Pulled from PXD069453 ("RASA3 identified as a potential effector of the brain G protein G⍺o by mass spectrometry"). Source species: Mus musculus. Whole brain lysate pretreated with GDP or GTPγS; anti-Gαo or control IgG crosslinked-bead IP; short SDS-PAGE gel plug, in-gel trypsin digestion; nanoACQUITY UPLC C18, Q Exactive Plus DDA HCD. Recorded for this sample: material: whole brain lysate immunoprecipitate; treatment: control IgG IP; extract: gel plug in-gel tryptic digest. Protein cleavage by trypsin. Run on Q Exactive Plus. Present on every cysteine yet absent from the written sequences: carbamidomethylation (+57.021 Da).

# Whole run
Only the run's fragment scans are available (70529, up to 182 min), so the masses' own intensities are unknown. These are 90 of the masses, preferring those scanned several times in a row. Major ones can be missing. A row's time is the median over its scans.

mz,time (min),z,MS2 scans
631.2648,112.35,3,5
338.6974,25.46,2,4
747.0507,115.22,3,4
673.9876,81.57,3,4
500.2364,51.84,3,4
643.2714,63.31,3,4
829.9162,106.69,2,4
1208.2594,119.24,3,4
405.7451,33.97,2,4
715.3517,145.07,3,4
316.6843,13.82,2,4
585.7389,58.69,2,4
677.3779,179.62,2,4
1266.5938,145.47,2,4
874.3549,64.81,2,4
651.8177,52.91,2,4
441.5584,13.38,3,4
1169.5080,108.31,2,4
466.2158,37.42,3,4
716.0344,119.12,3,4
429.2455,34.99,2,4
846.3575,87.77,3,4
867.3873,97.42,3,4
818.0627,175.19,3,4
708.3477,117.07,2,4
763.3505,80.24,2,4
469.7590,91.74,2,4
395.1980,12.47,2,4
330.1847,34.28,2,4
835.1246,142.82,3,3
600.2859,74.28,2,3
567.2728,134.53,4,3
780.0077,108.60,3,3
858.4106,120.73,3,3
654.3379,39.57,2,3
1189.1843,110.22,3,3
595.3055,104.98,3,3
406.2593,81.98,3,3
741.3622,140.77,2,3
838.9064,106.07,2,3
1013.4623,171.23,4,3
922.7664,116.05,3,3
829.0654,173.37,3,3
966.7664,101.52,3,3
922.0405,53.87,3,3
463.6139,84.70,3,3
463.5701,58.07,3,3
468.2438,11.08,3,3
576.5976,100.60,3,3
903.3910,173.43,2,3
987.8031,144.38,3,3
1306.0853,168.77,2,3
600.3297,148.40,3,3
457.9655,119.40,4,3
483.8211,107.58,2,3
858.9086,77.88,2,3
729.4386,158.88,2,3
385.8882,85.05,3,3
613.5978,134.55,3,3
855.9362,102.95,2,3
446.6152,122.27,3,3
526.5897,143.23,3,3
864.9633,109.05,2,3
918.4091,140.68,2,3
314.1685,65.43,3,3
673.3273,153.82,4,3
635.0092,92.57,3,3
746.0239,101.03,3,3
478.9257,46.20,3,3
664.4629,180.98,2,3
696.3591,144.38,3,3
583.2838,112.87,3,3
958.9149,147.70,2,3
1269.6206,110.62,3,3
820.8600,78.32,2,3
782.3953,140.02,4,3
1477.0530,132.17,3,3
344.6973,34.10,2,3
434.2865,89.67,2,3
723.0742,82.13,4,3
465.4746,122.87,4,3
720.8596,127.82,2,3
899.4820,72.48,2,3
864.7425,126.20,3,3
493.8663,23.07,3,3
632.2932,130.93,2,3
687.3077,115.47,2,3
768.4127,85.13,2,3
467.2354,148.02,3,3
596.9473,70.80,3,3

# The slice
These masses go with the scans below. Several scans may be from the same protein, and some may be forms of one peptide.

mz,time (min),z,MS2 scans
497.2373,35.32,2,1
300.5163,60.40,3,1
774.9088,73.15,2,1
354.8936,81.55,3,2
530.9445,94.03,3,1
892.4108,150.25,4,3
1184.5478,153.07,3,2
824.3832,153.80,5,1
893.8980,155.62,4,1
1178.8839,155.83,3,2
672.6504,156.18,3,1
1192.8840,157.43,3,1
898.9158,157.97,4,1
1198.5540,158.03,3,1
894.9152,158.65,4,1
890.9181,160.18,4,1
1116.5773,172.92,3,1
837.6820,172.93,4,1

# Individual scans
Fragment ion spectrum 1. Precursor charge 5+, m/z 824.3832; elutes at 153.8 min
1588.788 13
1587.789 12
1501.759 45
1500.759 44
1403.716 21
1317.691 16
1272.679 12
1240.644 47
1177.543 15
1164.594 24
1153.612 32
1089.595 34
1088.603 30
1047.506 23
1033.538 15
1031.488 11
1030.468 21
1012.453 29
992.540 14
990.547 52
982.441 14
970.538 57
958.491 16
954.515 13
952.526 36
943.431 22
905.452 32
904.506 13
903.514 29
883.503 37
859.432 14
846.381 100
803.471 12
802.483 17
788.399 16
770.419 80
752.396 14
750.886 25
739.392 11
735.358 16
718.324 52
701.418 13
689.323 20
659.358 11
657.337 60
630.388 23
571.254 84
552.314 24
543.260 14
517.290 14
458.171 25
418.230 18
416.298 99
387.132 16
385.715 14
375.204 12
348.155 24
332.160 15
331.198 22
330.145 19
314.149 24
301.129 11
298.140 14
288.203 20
Call: CPEALFQPSFLGMESCGIHETTFNSIMKCDVDIRK (very likely, 90%)
Source protein: Actin, cytoplasmic 1 (Actb, P60710) (or a close relative)
Annotation:
m/z 298.14: PEA internal
m/z 314.15: PSF-H2O internal
m/z 332.16: PSF internal
m/z 387.13: b3
m/z 416.30: y3
m/z 458.17: b4
m/z 543.26: a5
m/z 571.25: b5
m/z 630.39: y5
m/z 718.32: b6
m/z 846.38: b7
m/z 905.45: y7
m/z 943.43: b8
m/z 1012.45: b9-H2O
m/z 1030.47: b9
m/z 1033.54: y8
m/z 1047.51: y17++
m/z 1164.59: y9
m/z 1177.54: b10

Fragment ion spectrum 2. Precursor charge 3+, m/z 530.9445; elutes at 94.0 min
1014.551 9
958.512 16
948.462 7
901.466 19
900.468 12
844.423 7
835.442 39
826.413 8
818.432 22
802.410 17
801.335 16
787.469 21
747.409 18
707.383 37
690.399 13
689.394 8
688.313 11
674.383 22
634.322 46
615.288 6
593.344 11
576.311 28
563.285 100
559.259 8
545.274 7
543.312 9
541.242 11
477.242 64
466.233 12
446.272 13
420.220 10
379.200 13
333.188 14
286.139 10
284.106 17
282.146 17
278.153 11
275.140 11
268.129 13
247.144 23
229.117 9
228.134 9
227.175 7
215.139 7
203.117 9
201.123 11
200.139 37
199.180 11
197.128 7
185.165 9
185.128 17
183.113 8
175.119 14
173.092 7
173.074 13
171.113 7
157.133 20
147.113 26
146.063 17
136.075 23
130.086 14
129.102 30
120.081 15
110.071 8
Call: [Acetyl]-MQKEITALAPSTMK (very likely, 85%)
Source protein: Actin, cytoplasmic 1 (Actb, P60710) (or a close relative)
Annotation:
m/z 129.10: y1-H2O
m/z 130.09: y1-NH3
m/z 146.06: a1
m/z 147.11: y1
m/z 268.13: PST-H2O internal
m/z 278.15: y2
m/z 282.15: y5++
m/z 284.11: b2-H2O
m/z 286.14: PST internal
m/z 379.20: y3
m/z 466.23: y4
m/z 541.24: b4-H2O
m/z 545.27: y5-H2O
m/z 559.26: b4
m/z 563.29: y5
m/z 634.32: y6
m/z 747.41: y7
m/z 826.41: b7-H2O
m/z 844.42: b7

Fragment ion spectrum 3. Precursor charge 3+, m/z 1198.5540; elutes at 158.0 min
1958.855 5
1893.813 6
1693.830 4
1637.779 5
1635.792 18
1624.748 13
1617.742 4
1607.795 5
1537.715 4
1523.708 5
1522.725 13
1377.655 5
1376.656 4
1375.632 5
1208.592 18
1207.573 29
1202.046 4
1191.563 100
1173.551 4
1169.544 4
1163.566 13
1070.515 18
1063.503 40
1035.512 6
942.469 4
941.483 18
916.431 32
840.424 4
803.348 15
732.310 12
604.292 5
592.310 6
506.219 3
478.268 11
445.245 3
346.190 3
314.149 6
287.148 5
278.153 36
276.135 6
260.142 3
Call: not identified

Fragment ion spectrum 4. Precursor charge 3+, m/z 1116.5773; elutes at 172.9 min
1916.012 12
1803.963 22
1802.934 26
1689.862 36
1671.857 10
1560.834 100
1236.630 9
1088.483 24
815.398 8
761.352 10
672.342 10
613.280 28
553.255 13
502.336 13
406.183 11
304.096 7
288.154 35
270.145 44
Call: SSLLDNMIGVGDMVLLEPLNEETFIDNLKK (very likely, 90%)
Source protein: Unconventional myosin-Ib (Myo1b, P46735)
Annotation:
m/z 270.15: b3-H2O
m/z 288.15: b3
m/z 304.10: GDM internal
m/z 502.34: y4
m/z 613.28: b6-NH3
m/z 761.35: b7
m/z 1236.63: y10
m/z 1560.83: y13
m/z 1671.86: y14-H2O
m/z 1689.86: y14
m/z 1802.93: y15
m/z 1916.01: y16

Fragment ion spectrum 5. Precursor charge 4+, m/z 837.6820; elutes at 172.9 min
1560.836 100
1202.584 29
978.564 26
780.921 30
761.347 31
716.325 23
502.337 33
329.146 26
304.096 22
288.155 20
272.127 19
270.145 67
Same neutral mass as scan 4, at another charge and at about the same time. Shared peaks include that scan's b3, b7, y4 and y13.
Call: SSLLDNMIGVGDMVLLEPLNEETFIDNLKK (toss-up, 60%)
Source protein: Unconventional myosin-Ib (Myo1b, P46735), if the peptide is right
Annotation:
m/z 270.15: b3-H2O
m/z 272.13: VGD internal
m/z 288.16: b3
m/z 304.10: GDM internal
m/z 329.15: GVGD internal
m/z 502.34: y4
m/z 761.35: b7
m/z 780.92: y13++
m/z 978.56: y8
m/z 1202.58: b12
m/z 1560.84: y13

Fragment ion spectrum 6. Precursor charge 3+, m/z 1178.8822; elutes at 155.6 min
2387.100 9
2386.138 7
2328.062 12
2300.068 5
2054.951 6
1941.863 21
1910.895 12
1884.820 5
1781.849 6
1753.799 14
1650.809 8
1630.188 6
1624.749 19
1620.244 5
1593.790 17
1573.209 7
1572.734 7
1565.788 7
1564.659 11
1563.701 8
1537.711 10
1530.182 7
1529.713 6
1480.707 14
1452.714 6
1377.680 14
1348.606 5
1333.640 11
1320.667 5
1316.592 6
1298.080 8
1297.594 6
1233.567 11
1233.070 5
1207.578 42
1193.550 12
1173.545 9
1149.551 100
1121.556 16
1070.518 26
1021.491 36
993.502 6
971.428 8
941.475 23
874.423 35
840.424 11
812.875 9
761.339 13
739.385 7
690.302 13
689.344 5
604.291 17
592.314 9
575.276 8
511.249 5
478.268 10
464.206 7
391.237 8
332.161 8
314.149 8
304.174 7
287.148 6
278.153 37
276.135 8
Call: FRCPEALFQPSFLGMESCGIHETTFNSIMK (near certain, 99%)
Source protein: Actin, cytoplasmic 1 (Actb, P60710) (or a close relative)
Annotation:
m/z 276.14: FQ internal
m/z 278.15: y2
m/z 287.15: b2-NH3
m/z 304.17: b2
m/z 314.15: PSF-H2O internal
m/z 332.16: PSF internal
m/z 391.24: y3
m/z 464.21: b3
m/z 478.27: y4
m/z 511.25: b8++
m/z 575.28: b9++
m/z 592.31: y5
m/z 604.29: y10++
m/z 689.34: y12++
m/z 690.30: b5
m/z 739.39: y6
m/z 761.34: b6
m/z 812.88: y14++
m/z 840.42: y7
m/z 874.42: b7
m/z 941.48: y8
m/z 971.43: y17++
m/z 993.50: a8
m/z 1021.49: b8
m/z 1070.52: y9
m/z 1121.56: a9
m/z 1149.55: b9
m/z 1193.55: y21++
m/z 1207.58: y10
m/z 1233.07: b21++
m/z 1233.57: b21++ M+1
m/z 1297.59: b22++
m/z 1320.67: y11
m/z 1333.64: b11
m/z 1377.68: y12
m/z 1452.71: a12
m/z 1480.71: b12
m/z 1537.71: y13
m/z 1563.70: b27-H2O++
m/z 1565.79: a13
m/z 1593.79: b13
m/z 1620.24: b28-H2O++
m/z 1624.75: y14
m/z 1650.81: b14
m/z 1753.80: y15
m/z 1781.85: b15
m/z 1884.82: y16
m/z 1910.90: b16
m/z 1941.86: y17
m/z 2054.95: y18
m/z 2300.07: a20
m/z 2328.06: b20

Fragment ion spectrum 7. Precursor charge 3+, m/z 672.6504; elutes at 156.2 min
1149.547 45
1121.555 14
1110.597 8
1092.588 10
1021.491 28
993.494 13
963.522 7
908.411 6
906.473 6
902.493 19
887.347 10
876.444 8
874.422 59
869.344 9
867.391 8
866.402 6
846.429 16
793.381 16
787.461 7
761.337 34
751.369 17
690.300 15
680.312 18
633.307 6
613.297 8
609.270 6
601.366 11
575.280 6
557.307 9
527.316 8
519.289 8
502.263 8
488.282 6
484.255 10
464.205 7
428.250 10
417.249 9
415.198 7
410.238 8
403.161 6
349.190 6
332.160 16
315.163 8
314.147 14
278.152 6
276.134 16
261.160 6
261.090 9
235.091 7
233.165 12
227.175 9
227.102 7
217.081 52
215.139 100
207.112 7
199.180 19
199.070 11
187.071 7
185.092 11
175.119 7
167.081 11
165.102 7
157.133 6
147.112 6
Against scan 6, the neutral mass is about 1518.70 Da lighter. Shared peaks include scan 6's b3, b5, b6, b7, b8, b9 and b9++.
Call: FRCPEALFQPSFLGMES (very likely, 90%)
Source protein: Actin, cytoplasmic 1 (Actb, P60710) (or a close relative)
Annotation:
m/z 217.08: y2-H2O
m/z 235.09: y2
m/z 314.15: PSF-H2O internal
m/z 332.16: PSF internal
m/z 464.21: b3
m/z 502.26: PSFLG internal
m/z 575.28: b9++
m/z 633.31: PSFLGM internal
m/z 690.30: b5
m/z 761.34: b6
m/z 846.43: a7
m/z 867.39: y8
m/z 874.42: b7
m/z 993.49: a8
m/z 1021.49: b8
m/z 1121.56: a9
m/z 1149.55: b9

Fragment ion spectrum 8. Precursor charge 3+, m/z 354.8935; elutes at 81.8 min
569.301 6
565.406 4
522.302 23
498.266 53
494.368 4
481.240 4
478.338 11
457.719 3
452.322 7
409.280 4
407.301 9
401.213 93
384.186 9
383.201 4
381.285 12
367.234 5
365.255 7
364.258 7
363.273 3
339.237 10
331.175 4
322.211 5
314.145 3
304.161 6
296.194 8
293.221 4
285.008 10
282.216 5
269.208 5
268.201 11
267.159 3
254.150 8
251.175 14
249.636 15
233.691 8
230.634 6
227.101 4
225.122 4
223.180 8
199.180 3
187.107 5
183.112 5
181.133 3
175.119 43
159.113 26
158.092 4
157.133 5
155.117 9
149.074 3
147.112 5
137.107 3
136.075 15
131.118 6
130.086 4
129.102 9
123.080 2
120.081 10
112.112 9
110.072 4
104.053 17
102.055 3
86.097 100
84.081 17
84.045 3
Call: [Delta:H(2)C(2)]-IKIIAPPER (very likely, 85%)
Source protein: Actin, cytoplasmic 1 (Actb, P60710) (or a close relative)
Annotation:
m/z 84.05: E-H2O immonium
m/z 84.08: K-NH3 immonium
m/z 86.10: L/I immonium
m/z 102.06: E immonium
m/z 112.11: a1
m/z 158.09: y1-NH3
m/z 175.12: y1
m/z 227.10: PE internal
m/z 249.64: y4++
m/z 251.18: b2-NH3
m/z 268.20: b2
m/z 304.16: y2
m/z 363.27: b3-H2O
m/z 364.26: b3-NH3
m/z 381.29: b3
m/z 383.20: y3-H2O
m/z 384.19: y3-NH3
m/z 401.21: y3
m/z 481.24: y4-NH3
m/z 494.37: b4
m/z 498.27: y4
m/z 565.41: b5
m/z 569.30: y5

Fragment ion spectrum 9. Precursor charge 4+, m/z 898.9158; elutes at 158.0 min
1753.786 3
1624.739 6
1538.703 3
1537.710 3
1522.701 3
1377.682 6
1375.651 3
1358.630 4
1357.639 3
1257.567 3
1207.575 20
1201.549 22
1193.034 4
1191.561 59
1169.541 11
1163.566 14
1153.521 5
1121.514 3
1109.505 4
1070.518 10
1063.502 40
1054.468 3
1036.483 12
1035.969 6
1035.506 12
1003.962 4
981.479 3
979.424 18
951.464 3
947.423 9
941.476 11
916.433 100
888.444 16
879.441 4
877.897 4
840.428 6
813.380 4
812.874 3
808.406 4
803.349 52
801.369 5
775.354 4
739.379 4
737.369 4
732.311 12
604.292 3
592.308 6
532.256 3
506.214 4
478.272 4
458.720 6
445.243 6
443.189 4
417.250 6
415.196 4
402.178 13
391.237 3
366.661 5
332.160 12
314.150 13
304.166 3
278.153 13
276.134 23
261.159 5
Relative to scan 6, this peptide measures about 58.01 Da heavier. Recurring here: scan 6's y9, y10, y10++, y12, y13, y14, y14++ and y15.
Call: [Acetyl]-FRCPEALFQPSFLGM[Oxidation]ESCGIHETTFNSIMK (very likely, 90%)
Source protein: Actin, cytoplasmic 1 (Actb, P60710) (or a close relative)
Annotation:
m/z 261.16: LF internal
m/z 276.13: FQ internal
m/z 278.15: y2
m/z 314.15: PSF-H2O internal
m/z 332.16: PSF internal
m/z 366.66: b5++
m/z 391.24: y3
m/z 402.18: b6++
m/z 445.24: PSFL internal
m/z 458.72: b7++
m/z 478.27: y4
m/z 506.21: b3
m/z 532.26: b8++
m/z 592.31: y5
m/z 604.29: y10++
m/z 732.31: b5
m/z 739.38: y6
m/z 775.35: a6
m/z 801.37: y21+++
m/z 803.35: b6
m/z 812.87: y14++
m/z 813.38: y14++ M+1
m/z 840.43: y7
m/z 888.44: a7
m/z 916.43: b7
m/z 941.48: y8
m/z 947.42: y17-CH4SO++
m/z 979.42: y17++
m/z 1003.96: y18-CH4SO++
m/z 1035.51: a8
m/z 1035.97: y18++
m/z 1063.50: b8
m/z 1070.52: y9
m/z 1109.51: y19++
m/z 1163.57: a9
m/z 1169.54: y21-CH4SO++
m/z 1191.56: b9
m/z 1193.03: y21-NH3++
m/z 1201.55: y21++
m/z 1207.58: y10
m/z 1357.64: b11-H2O
m/z 1358.63: b11-NH3
m/z 1375.65: b11
m/z 1377.68: y12
m/z 1522.70: b12
m/z 1537.71: y13
m/z 1538.70: y13 M+1
m/z 1624.74: y14
m/z 1753.79: y15

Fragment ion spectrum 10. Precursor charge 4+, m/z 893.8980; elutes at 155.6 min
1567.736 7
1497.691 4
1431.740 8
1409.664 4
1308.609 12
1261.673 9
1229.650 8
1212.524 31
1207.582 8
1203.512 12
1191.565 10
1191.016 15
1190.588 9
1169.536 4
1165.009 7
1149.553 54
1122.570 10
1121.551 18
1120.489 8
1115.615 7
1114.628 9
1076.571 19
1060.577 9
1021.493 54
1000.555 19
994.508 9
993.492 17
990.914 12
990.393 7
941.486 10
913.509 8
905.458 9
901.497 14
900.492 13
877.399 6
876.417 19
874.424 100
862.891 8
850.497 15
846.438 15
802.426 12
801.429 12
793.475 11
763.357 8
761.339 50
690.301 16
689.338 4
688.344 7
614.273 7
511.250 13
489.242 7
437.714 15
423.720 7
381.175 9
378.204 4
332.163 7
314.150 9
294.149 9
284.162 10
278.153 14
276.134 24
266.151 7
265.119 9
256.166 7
Call: FRCPEALFQPSFLGMESCGIHETTFNSIMK, carrying a calcium ion in place of two protons (+37.947 Da) at an undetermined site (toss-up, 40%)
Source protein: Actin, cytoplasmic 1 (Actb, P60710) (or a close relative), if the peptide is right
Annotation:
m/z 276.13: FQ internal
m/z 278.15: y2
m/z 314.15: PSF-H2O internal
m/z 332.16: PSF internal
m/z 381.18: b6++
m/z 437.71: b7++
m/z 511.25: b8++
m/z 689.34: y12++
m/z 690.30: b5
m/z 761.34: b6
m/z 874.42: b7
m/z 941.49: y8
m/z 990.39: y17++
m/z 993.49: a8
m/z 1021.49: b8
m/z 1120.49: y19++
m/z 1121.55: a9
m/z 1149.55: b9
m/z 1203.51: y21-H2O++
m/z 1207.58: y10
m/z 1212.52: y21++

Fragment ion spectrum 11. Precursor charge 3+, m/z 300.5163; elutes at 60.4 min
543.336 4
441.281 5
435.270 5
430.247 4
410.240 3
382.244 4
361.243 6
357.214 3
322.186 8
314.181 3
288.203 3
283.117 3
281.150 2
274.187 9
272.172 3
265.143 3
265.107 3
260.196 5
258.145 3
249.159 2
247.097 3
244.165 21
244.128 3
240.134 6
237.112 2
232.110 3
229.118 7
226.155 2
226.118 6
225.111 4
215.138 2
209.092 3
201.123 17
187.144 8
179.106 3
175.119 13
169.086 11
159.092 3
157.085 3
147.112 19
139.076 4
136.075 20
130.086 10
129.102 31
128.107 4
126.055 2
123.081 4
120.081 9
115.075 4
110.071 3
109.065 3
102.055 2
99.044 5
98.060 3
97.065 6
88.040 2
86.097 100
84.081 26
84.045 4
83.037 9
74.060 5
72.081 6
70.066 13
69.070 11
Call: IDKIWPK (toss-up, 50%); else LDKIWPK (toss-up, 50%)
Mass alone cannot separate the I and L versions.
Source protein: Plasma membrane calcium-transporting ATPase 1 (Atp2b1, G5E829) (or a close relative)
Annotation under the best match:
m/z 70.07: P immonium
m/z 74.06: y1++
m/z 84.08: K-NH3 immonium
m/z 86.10: L/I immonium
m/z 88.04: D immonium
m/z 129.10: y1-H2O
m/z 130.09: y1-NH3
m/z 147.11: y1
m/z 159.09: W immonium
m/z 201.12: a2
m/z 226.16: y2-H2O
m/z 229.12: b2
m/z 244.13: DK internal
m/z 244.17: y2
m/z 272.17: y4++
m/z 357.21: b3
m/z 430.25: y3
m/z 543.34: y4

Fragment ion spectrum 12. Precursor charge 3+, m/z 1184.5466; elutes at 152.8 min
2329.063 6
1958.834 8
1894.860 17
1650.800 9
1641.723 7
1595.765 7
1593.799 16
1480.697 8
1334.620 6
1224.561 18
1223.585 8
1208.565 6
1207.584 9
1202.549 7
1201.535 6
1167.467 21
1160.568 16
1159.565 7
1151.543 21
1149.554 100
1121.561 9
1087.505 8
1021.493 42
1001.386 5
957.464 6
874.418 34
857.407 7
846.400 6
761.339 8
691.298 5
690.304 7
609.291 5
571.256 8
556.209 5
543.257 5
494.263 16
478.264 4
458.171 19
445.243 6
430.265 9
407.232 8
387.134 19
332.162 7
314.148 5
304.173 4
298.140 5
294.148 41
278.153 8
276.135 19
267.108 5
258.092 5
Against scan 6, this peptide measures about 16.99 Da heavier. Recurring here: scan 6's b5, b6, b7, b8, b9, b12, b13 and b14. Moved by the same mass: scan 6's y7 to 857.41, y9 to 1087.51, y10 to 1224.56, y14 to 1641.72, y17 to 1958.83.
Call: FRCPEALFQPSFLGMESCGIHETTFN[Deamidated]SIM[Oxidation]K (near certain, 99%)
Source protein: Actin, cytoplasmic 1 (Actb, P60710) (or a close relative)
Annotation:
m/z 258.09: CP internal
m/z 267.11: HE internal
m/z 276.14: y2-H2O
m/z 294.15: y2
m/z 298.14: PEA internal
m/z 304.17: b2
m/z 314.15: PSF-H2O internal
m/z 332.16: PSF internal
m/z 387.13: CPE internal
m/z 407.23: y3
m/z 430.27: y4-CH4SO
m/z 445.24: PSFL internal
m/z 458.17: CPEA internal
m/z 494.26: y4
m/z 543.26: b4-H2O
m/z 609.29: y5
m/z 690.30: b5
m/z 761.34: b6
m/z 857.41: y7
m/z 874.42: b7
m/z 1021.49: b8
m/z 1087.51: y9
m/z 1121.56: a9
m/z 1149.55: b9
m/z 1224.56: y10
m/z 1480.70: b12
m/z 1593.80: b13
m/z 1641.72: y14
m/z 1650.80: b14
m/z 1958.83: y17

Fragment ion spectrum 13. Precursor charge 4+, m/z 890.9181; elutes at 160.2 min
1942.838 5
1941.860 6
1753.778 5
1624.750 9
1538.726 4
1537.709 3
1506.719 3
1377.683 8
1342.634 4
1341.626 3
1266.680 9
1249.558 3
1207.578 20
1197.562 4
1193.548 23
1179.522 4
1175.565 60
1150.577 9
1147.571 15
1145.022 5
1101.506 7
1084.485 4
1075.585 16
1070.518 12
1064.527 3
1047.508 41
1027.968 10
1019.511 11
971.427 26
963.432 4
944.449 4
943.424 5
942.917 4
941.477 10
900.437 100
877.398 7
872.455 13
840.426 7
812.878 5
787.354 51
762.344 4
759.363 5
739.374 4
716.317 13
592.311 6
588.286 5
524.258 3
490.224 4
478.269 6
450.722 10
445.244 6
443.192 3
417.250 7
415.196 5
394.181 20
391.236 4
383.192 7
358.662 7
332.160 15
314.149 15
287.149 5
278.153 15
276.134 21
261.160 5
Relative to scan 6, this peptide measures about 26.02 Da heavier. Recurring here: that scan's y12, y13, y14, y14++, y15, y17, y17++ and y21++. Shifted by that mass: that scan's b3 to 490.22, b5 to 716.32, b6 to 787.35, b7 to 900.44, b8 to 1047.51.
Call: [Delta:H(2)C(2)]-FRCPEALFQPSFLGMESCGIHETTFNSIMK (very likely, 85%)
Source protein: Actin, cytoplasmic 1 (Actb, P60710) (or a close relative)
Annotation:
m/z 261.16: LF internal
m/z 276.13: FQ internal
m/z 278.15: y2
m/z 314.15: PSF-H2O internal
m/z 332.16: PSF internal
m/z 358.66: b5++
m/z 391.24: y3
m/z 394.18: b6++
m/z 445.24: PSFL internal
m/z 450.72: b7++
m/z 478.27: y4
m/z 490.22: b3
m/z 524.26: b8++
m/z 588.29: b9++
m/z 592.31: y5
m/z 716.32: b5
m/z 739.37: y6
m/z 759.36: a6
m/z 787.35: b6
m/z 812.88: y14++
m/z 840.43: y7
m/z 877.40: y15++
m/z 900.44: b7
m/z 941.48: y8
m/z 942.92: y16++
m/z 943.42: y16++ M+1
m/z 971.43: y17++
m/z 1019.51: a8
m/z 1027.97: y18++
m/z 1047.51: b8
m/z 1070.52: y9
m/z 1101.51: y19++
m/z 1145.02: y20++
m/z 1147.57: a9
m/z 1175.57: b9
m/z 1193.55: y21++
m/z 1207.58: y10
m/z 1342.63: b11-NH3
m/z 1377.68: y12
m/z 1506.72: b12
m/z 1537.71: y13
m/z 1624.75: y14
m/z 1753.78: y15
m/z 1941.86: y17

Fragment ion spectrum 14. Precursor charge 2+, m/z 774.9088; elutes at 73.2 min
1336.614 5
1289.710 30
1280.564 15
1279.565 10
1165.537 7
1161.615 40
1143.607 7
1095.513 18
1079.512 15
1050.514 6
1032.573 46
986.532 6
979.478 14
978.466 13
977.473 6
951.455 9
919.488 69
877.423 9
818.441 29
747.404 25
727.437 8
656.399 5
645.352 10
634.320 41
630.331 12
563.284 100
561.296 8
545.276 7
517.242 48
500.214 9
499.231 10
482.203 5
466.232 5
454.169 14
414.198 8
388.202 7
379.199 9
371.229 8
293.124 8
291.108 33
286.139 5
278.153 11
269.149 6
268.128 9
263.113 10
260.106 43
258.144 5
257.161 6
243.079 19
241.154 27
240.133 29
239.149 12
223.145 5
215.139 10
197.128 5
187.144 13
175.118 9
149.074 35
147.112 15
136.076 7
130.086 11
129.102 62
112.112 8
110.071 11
Relative to scan 2, the neutral mass is about 42.01 Da lighter. The peaks in common include that scan's y1, y2, y3, y4, y5, y6 and y7. Moved by the same mass: that scan's b4 to 517.24.
Call: MQKEITALAPSTMK (near certain, 99%)
Source protein: Actin, cytoplasmic 1 (Actb, P60710) (or a close relative)
Annotation:
m/z 129.10: y1-H2O
m/z 130.09: y1-NH3
m/z 147.11: y1
m/z 187.14: IT-CO internal
m/z 197.13: IT-H2O internal
m/z 215.14: IT internal
m/z 240.13: KE-H2O internal
m/z 243.08: b2-NH3
m/z 257.16: QK internal
m/z 258.14: KE internal
m/z 260.11: b2
m/z 268.13: PST-H2O internal
m/z 278.15: y2
m/z 286.14: PST internal
m/z 371.23: KEI internal
m/z 379.20: y3
m/z 388.20: b3
m/z 466.23: y4
m/z 499.23: b4-H2O
m/z 500.21: b4-NH3
m/z 517.24: b4
m/z 545.28: y5-H2O
m/z 563.28: y5
m/z 630.33: b5
m/z 634.32: y6
m/z 645.35: y12++
m/z 747.40: y7
m/z 818.44: y8
m/z 919.49: y9
m/z 986.53: b9
m/z 1032.57: y10
m/z 1143.61: y11-H2O
m/z 1161.62: y11
m/z 1289.71: y12

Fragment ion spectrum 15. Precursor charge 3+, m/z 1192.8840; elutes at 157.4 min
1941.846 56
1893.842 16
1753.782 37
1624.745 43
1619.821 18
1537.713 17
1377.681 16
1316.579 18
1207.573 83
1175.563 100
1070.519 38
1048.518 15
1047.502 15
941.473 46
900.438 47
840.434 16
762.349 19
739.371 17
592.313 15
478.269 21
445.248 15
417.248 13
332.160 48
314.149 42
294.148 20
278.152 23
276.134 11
Against scan 13, the neutral mass is about 15.99 Da heavier. Recurring here: that scan's y7, y8, y9, y10, y12, y13, y14 and y15.
Call: [Delta:H(2)C(2)]-FRCPEALFQPSFLGM[Oxidation]ESCGIHETTFNSIMK (toss-up, 50%)
Source protein: Actin, cytoplasmic 1 (Actb, P60710) (or a close relative), if the peptide is right
Annotation:
m/z 276.13: FQ internal
m/z 278.15: y2
m/z 314.15: PSF-H2O internal
m/z 332.16: PSF internal
m/z 478.27: y4
m/z 592.31: y5
m/z 739.37: y6
m/z 840.43: y7
m/z 900.44: b7
m/z 941.47: y8
m/z 1047.50: b8
m/z 1070.52: y9
m/z 1175.56: b9
m/z 1207.57: y10
m/z 1377.68: y12
m/z 1537.71: y13
m/z 1619.82: b13
m/z 1624.75: y14
m/z 1753.78: y15
m/z 1893.84: y17-CH4SO

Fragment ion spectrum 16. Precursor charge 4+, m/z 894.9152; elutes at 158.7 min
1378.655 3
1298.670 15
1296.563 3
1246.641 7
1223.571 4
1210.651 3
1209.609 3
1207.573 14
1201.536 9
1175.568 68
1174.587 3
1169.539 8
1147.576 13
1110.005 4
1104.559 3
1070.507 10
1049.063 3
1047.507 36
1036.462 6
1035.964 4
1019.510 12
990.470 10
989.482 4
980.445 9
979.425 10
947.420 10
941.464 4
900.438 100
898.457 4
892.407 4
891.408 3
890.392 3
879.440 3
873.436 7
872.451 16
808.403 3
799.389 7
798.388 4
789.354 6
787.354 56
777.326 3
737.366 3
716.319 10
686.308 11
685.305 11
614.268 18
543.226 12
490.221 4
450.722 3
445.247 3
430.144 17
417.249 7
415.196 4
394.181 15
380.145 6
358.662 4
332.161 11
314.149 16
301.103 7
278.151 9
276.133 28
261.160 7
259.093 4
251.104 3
Call: [Delta:H(2)C(2)]-FRCPEALFQPSFLGM[Oxidation]ESCGIHETTFNSIMK (toss-up, 40%)
Source protein: Actin, cytoplasmic 1 (Actb, P60710) (or a close relative), if the peptide is right
Annotation:
m/z 261.16: LF internal
m/z 276.13: FQ internal
m/z 278.15: y2
m/z 314.15: PSF-H2O internal
m/z 332.16: PSF internal
m/z 358.66: b5++
m/z 394.18: b6++
m/z 445.25: PSFL internal
m/z 450.72: b7++
m/z 490.22: b3
m/z 716.32: b5
m/z 787.35: b6
m/z 900.44: b7
m/z 941.46: y8
m/z 947.42: y17-CH4SO++
m/z 979.43: y17++
m/z 1019.51: a8
m/z 1035.96: y18++
m/z 1036.46: y18++ M+1
m/z 1047.51: b8
m/z 1070.51: y9
m/z 1147.58: a9
m/z 1169.54: y21-CH4SO++
m/z 1175.57: b9
m/z 1201.54: y21++
m/z 1207.57: y10

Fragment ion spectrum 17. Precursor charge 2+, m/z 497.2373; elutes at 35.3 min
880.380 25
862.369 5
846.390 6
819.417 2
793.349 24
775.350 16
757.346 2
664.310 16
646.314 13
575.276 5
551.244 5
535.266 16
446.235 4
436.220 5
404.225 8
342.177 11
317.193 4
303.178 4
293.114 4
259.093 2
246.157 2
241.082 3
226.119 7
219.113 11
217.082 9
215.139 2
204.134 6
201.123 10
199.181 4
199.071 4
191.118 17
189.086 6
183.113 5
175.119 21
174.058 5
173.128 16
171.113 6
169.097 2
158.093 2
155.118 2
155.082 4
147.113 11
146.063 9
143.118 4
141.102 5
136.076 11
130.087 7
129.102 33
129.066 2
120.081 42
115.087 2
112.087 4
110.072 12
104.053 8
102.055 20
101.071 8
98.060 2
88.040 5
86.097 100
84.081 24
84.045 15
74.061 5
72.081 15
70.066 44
Call: FAEAEEAAR (near certain, 99%)
Source protein: Ankyrin repeat domain-containing protein 24 (Ankrd24, Q80VM7)
Annotation:
m/z 84.05: E-H2O immonium
m/z 102.06: E immonium
m/z 112.09: R-NH3 immonium
m/z 120.08: F immonium
m/z 158.09: y1-NH3
m/z 175.12: y1
m/z 191.12: a2
m/z 219.11: b2
m/z 246.16: y2
m/z 317.19: y3
m/z 446.24: y4
m/z 575.28: y5
m/z 646.31: y6
m/z 757.35: y7-H2O
m/z 775.35: y7
m/z 846.39: y8

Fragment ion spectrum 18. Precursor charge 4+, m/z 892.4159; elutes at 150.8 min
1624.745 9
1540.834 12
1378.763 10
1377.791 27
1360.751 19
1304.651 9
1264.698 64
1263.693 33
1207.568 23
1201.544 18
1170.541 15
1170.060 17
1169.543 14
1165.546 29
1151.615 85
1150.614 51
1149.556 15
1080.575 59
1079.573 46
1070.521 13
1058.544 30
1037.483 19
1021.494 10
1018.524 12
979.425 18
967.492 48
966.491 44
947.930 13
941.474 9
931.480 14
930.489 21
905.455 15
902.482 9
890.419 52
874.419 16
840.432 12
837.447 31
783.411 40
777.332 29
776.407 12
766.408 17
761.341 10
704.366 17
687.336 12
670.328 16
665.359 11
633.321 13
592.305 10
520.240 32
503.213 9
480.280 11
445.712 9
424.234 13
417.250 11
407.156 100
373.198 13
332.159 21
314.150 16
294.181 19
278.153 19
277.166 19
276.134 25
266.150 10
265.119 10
Call: FRCP[Oxidation]EALFQPSFLGM[Oxidation]ESCGIHETTFNSIMK (long shot, 35%)
Source protein: Actin, cytoplasmic 1 (Actb, P60710) (or a close relative), if the peptide is right
Annotation:
m/z 278.15: y2
m/z 445.71: b7++
m/z 592.31: y5
m/z 777.33: b6
m/z 840.43: y7
m/z 890.42: b7
m/z 941.47: y8
m/z 979.43: y17++
m/z 1037.48: b8
m/z 1070.52: y9
m/z 1165.55: b9
m/z 1169.54: y21-CH4SO++
m/z 1201.54: y21++
m/z 1207.57: y10
m/z 1624.75: y14

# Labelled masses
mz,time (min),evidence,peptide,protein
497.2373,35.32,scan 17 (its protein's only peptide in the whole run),FAEAEEAAR,Ankrd24 (rests on one peptide)
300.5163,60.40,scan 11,IDKIWPK (I or L uncertain),Atp2b1 (or a close relative)
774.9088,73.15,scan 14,MQKEITALAPSTMK,Actb (or a close relative)
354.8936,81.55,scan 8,[Delta:H(2)C(2)]-IKIIAPPER,Actb (or a close relative)
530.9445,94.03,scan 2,[Acetyl]-MQKEITALAPSTMK,Actb (or a close relative)
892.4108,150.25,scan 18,FRCP[Oxidation]EALFQPSFLGM[Oxidation]ESCGIHETTFNSIMK (only a guess),"Actb (or a close relative), if the peptide is right"
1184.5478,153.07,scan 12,FRCPEALFQPSFLGMESCGIHETTFN[Deamidated]SIM[Oxidation]K,Actb (or a close relative)
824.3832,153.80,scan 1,CPEALFQPSFLGMESCGIHETTFNSIMKCDVDIRK,Actb (or a close relative)
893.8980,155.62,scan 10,FRCPEALFQPSFLGMESCGIHETTFNSIMK with a calcium ion in place of two protons (+37.947 Da); the site is not settled (only a guess),"Actb (or a close relative), if the peptide is right"
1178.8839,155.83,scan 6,FRCPEALFQPSFLGMESCGIHETTFNSIMK,Actb (or a close relative)
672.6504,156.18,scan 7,FRCPEALFQPSFLGMES,Actb (or a close relative)
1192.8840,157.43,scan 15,[Delta:H(2)C(2)]-FRCPEALFQPSFLGM[Oxidation]ESCGIHETTFNSIMK (uncertain),"Actb (or a close relative), if the peptide is right"
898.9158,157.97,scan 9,[Acetyl]-FRCPEALFQPSFLGM[Oxidation]ESCGIHETTFNSIMK,Actb (or a close relative)
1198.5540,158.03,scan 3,not assigned,-
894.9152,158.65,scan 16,[Delta:H(2)C(2)]-FRCPEALFQPSFLGM[Oxidation]ESCGIHETTFNSIMK (only a guess),"Actb (or a close relative), if the peptide is right"
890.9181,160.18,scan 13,[Delta:H(2)C(2)]-FRCPEALFQPSFLGMESCGIHETTFNSIMK,Actb (or a close relative)
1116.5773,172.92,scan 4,SSLLDNMIGVGDMVLLEPLNEETFIDNLKK,Myo1b
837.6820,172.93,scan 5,SSLLDNMIGVGDMVLLEPLNEETFIDNLKK (uncertain),"Myo1b, if the peptide is right"

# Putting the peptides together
- Scans 1, 2, 6, 7, 8, 9, 12, 13 and 14: 5 peptides of Actin, cytoplasmic 1 (Actb, P60710). These scans cover residues 255-291 and 313-335 of its 375 residues. Each could also come from a close relative. Scans 10, 15, 16 and 18 may belong here too.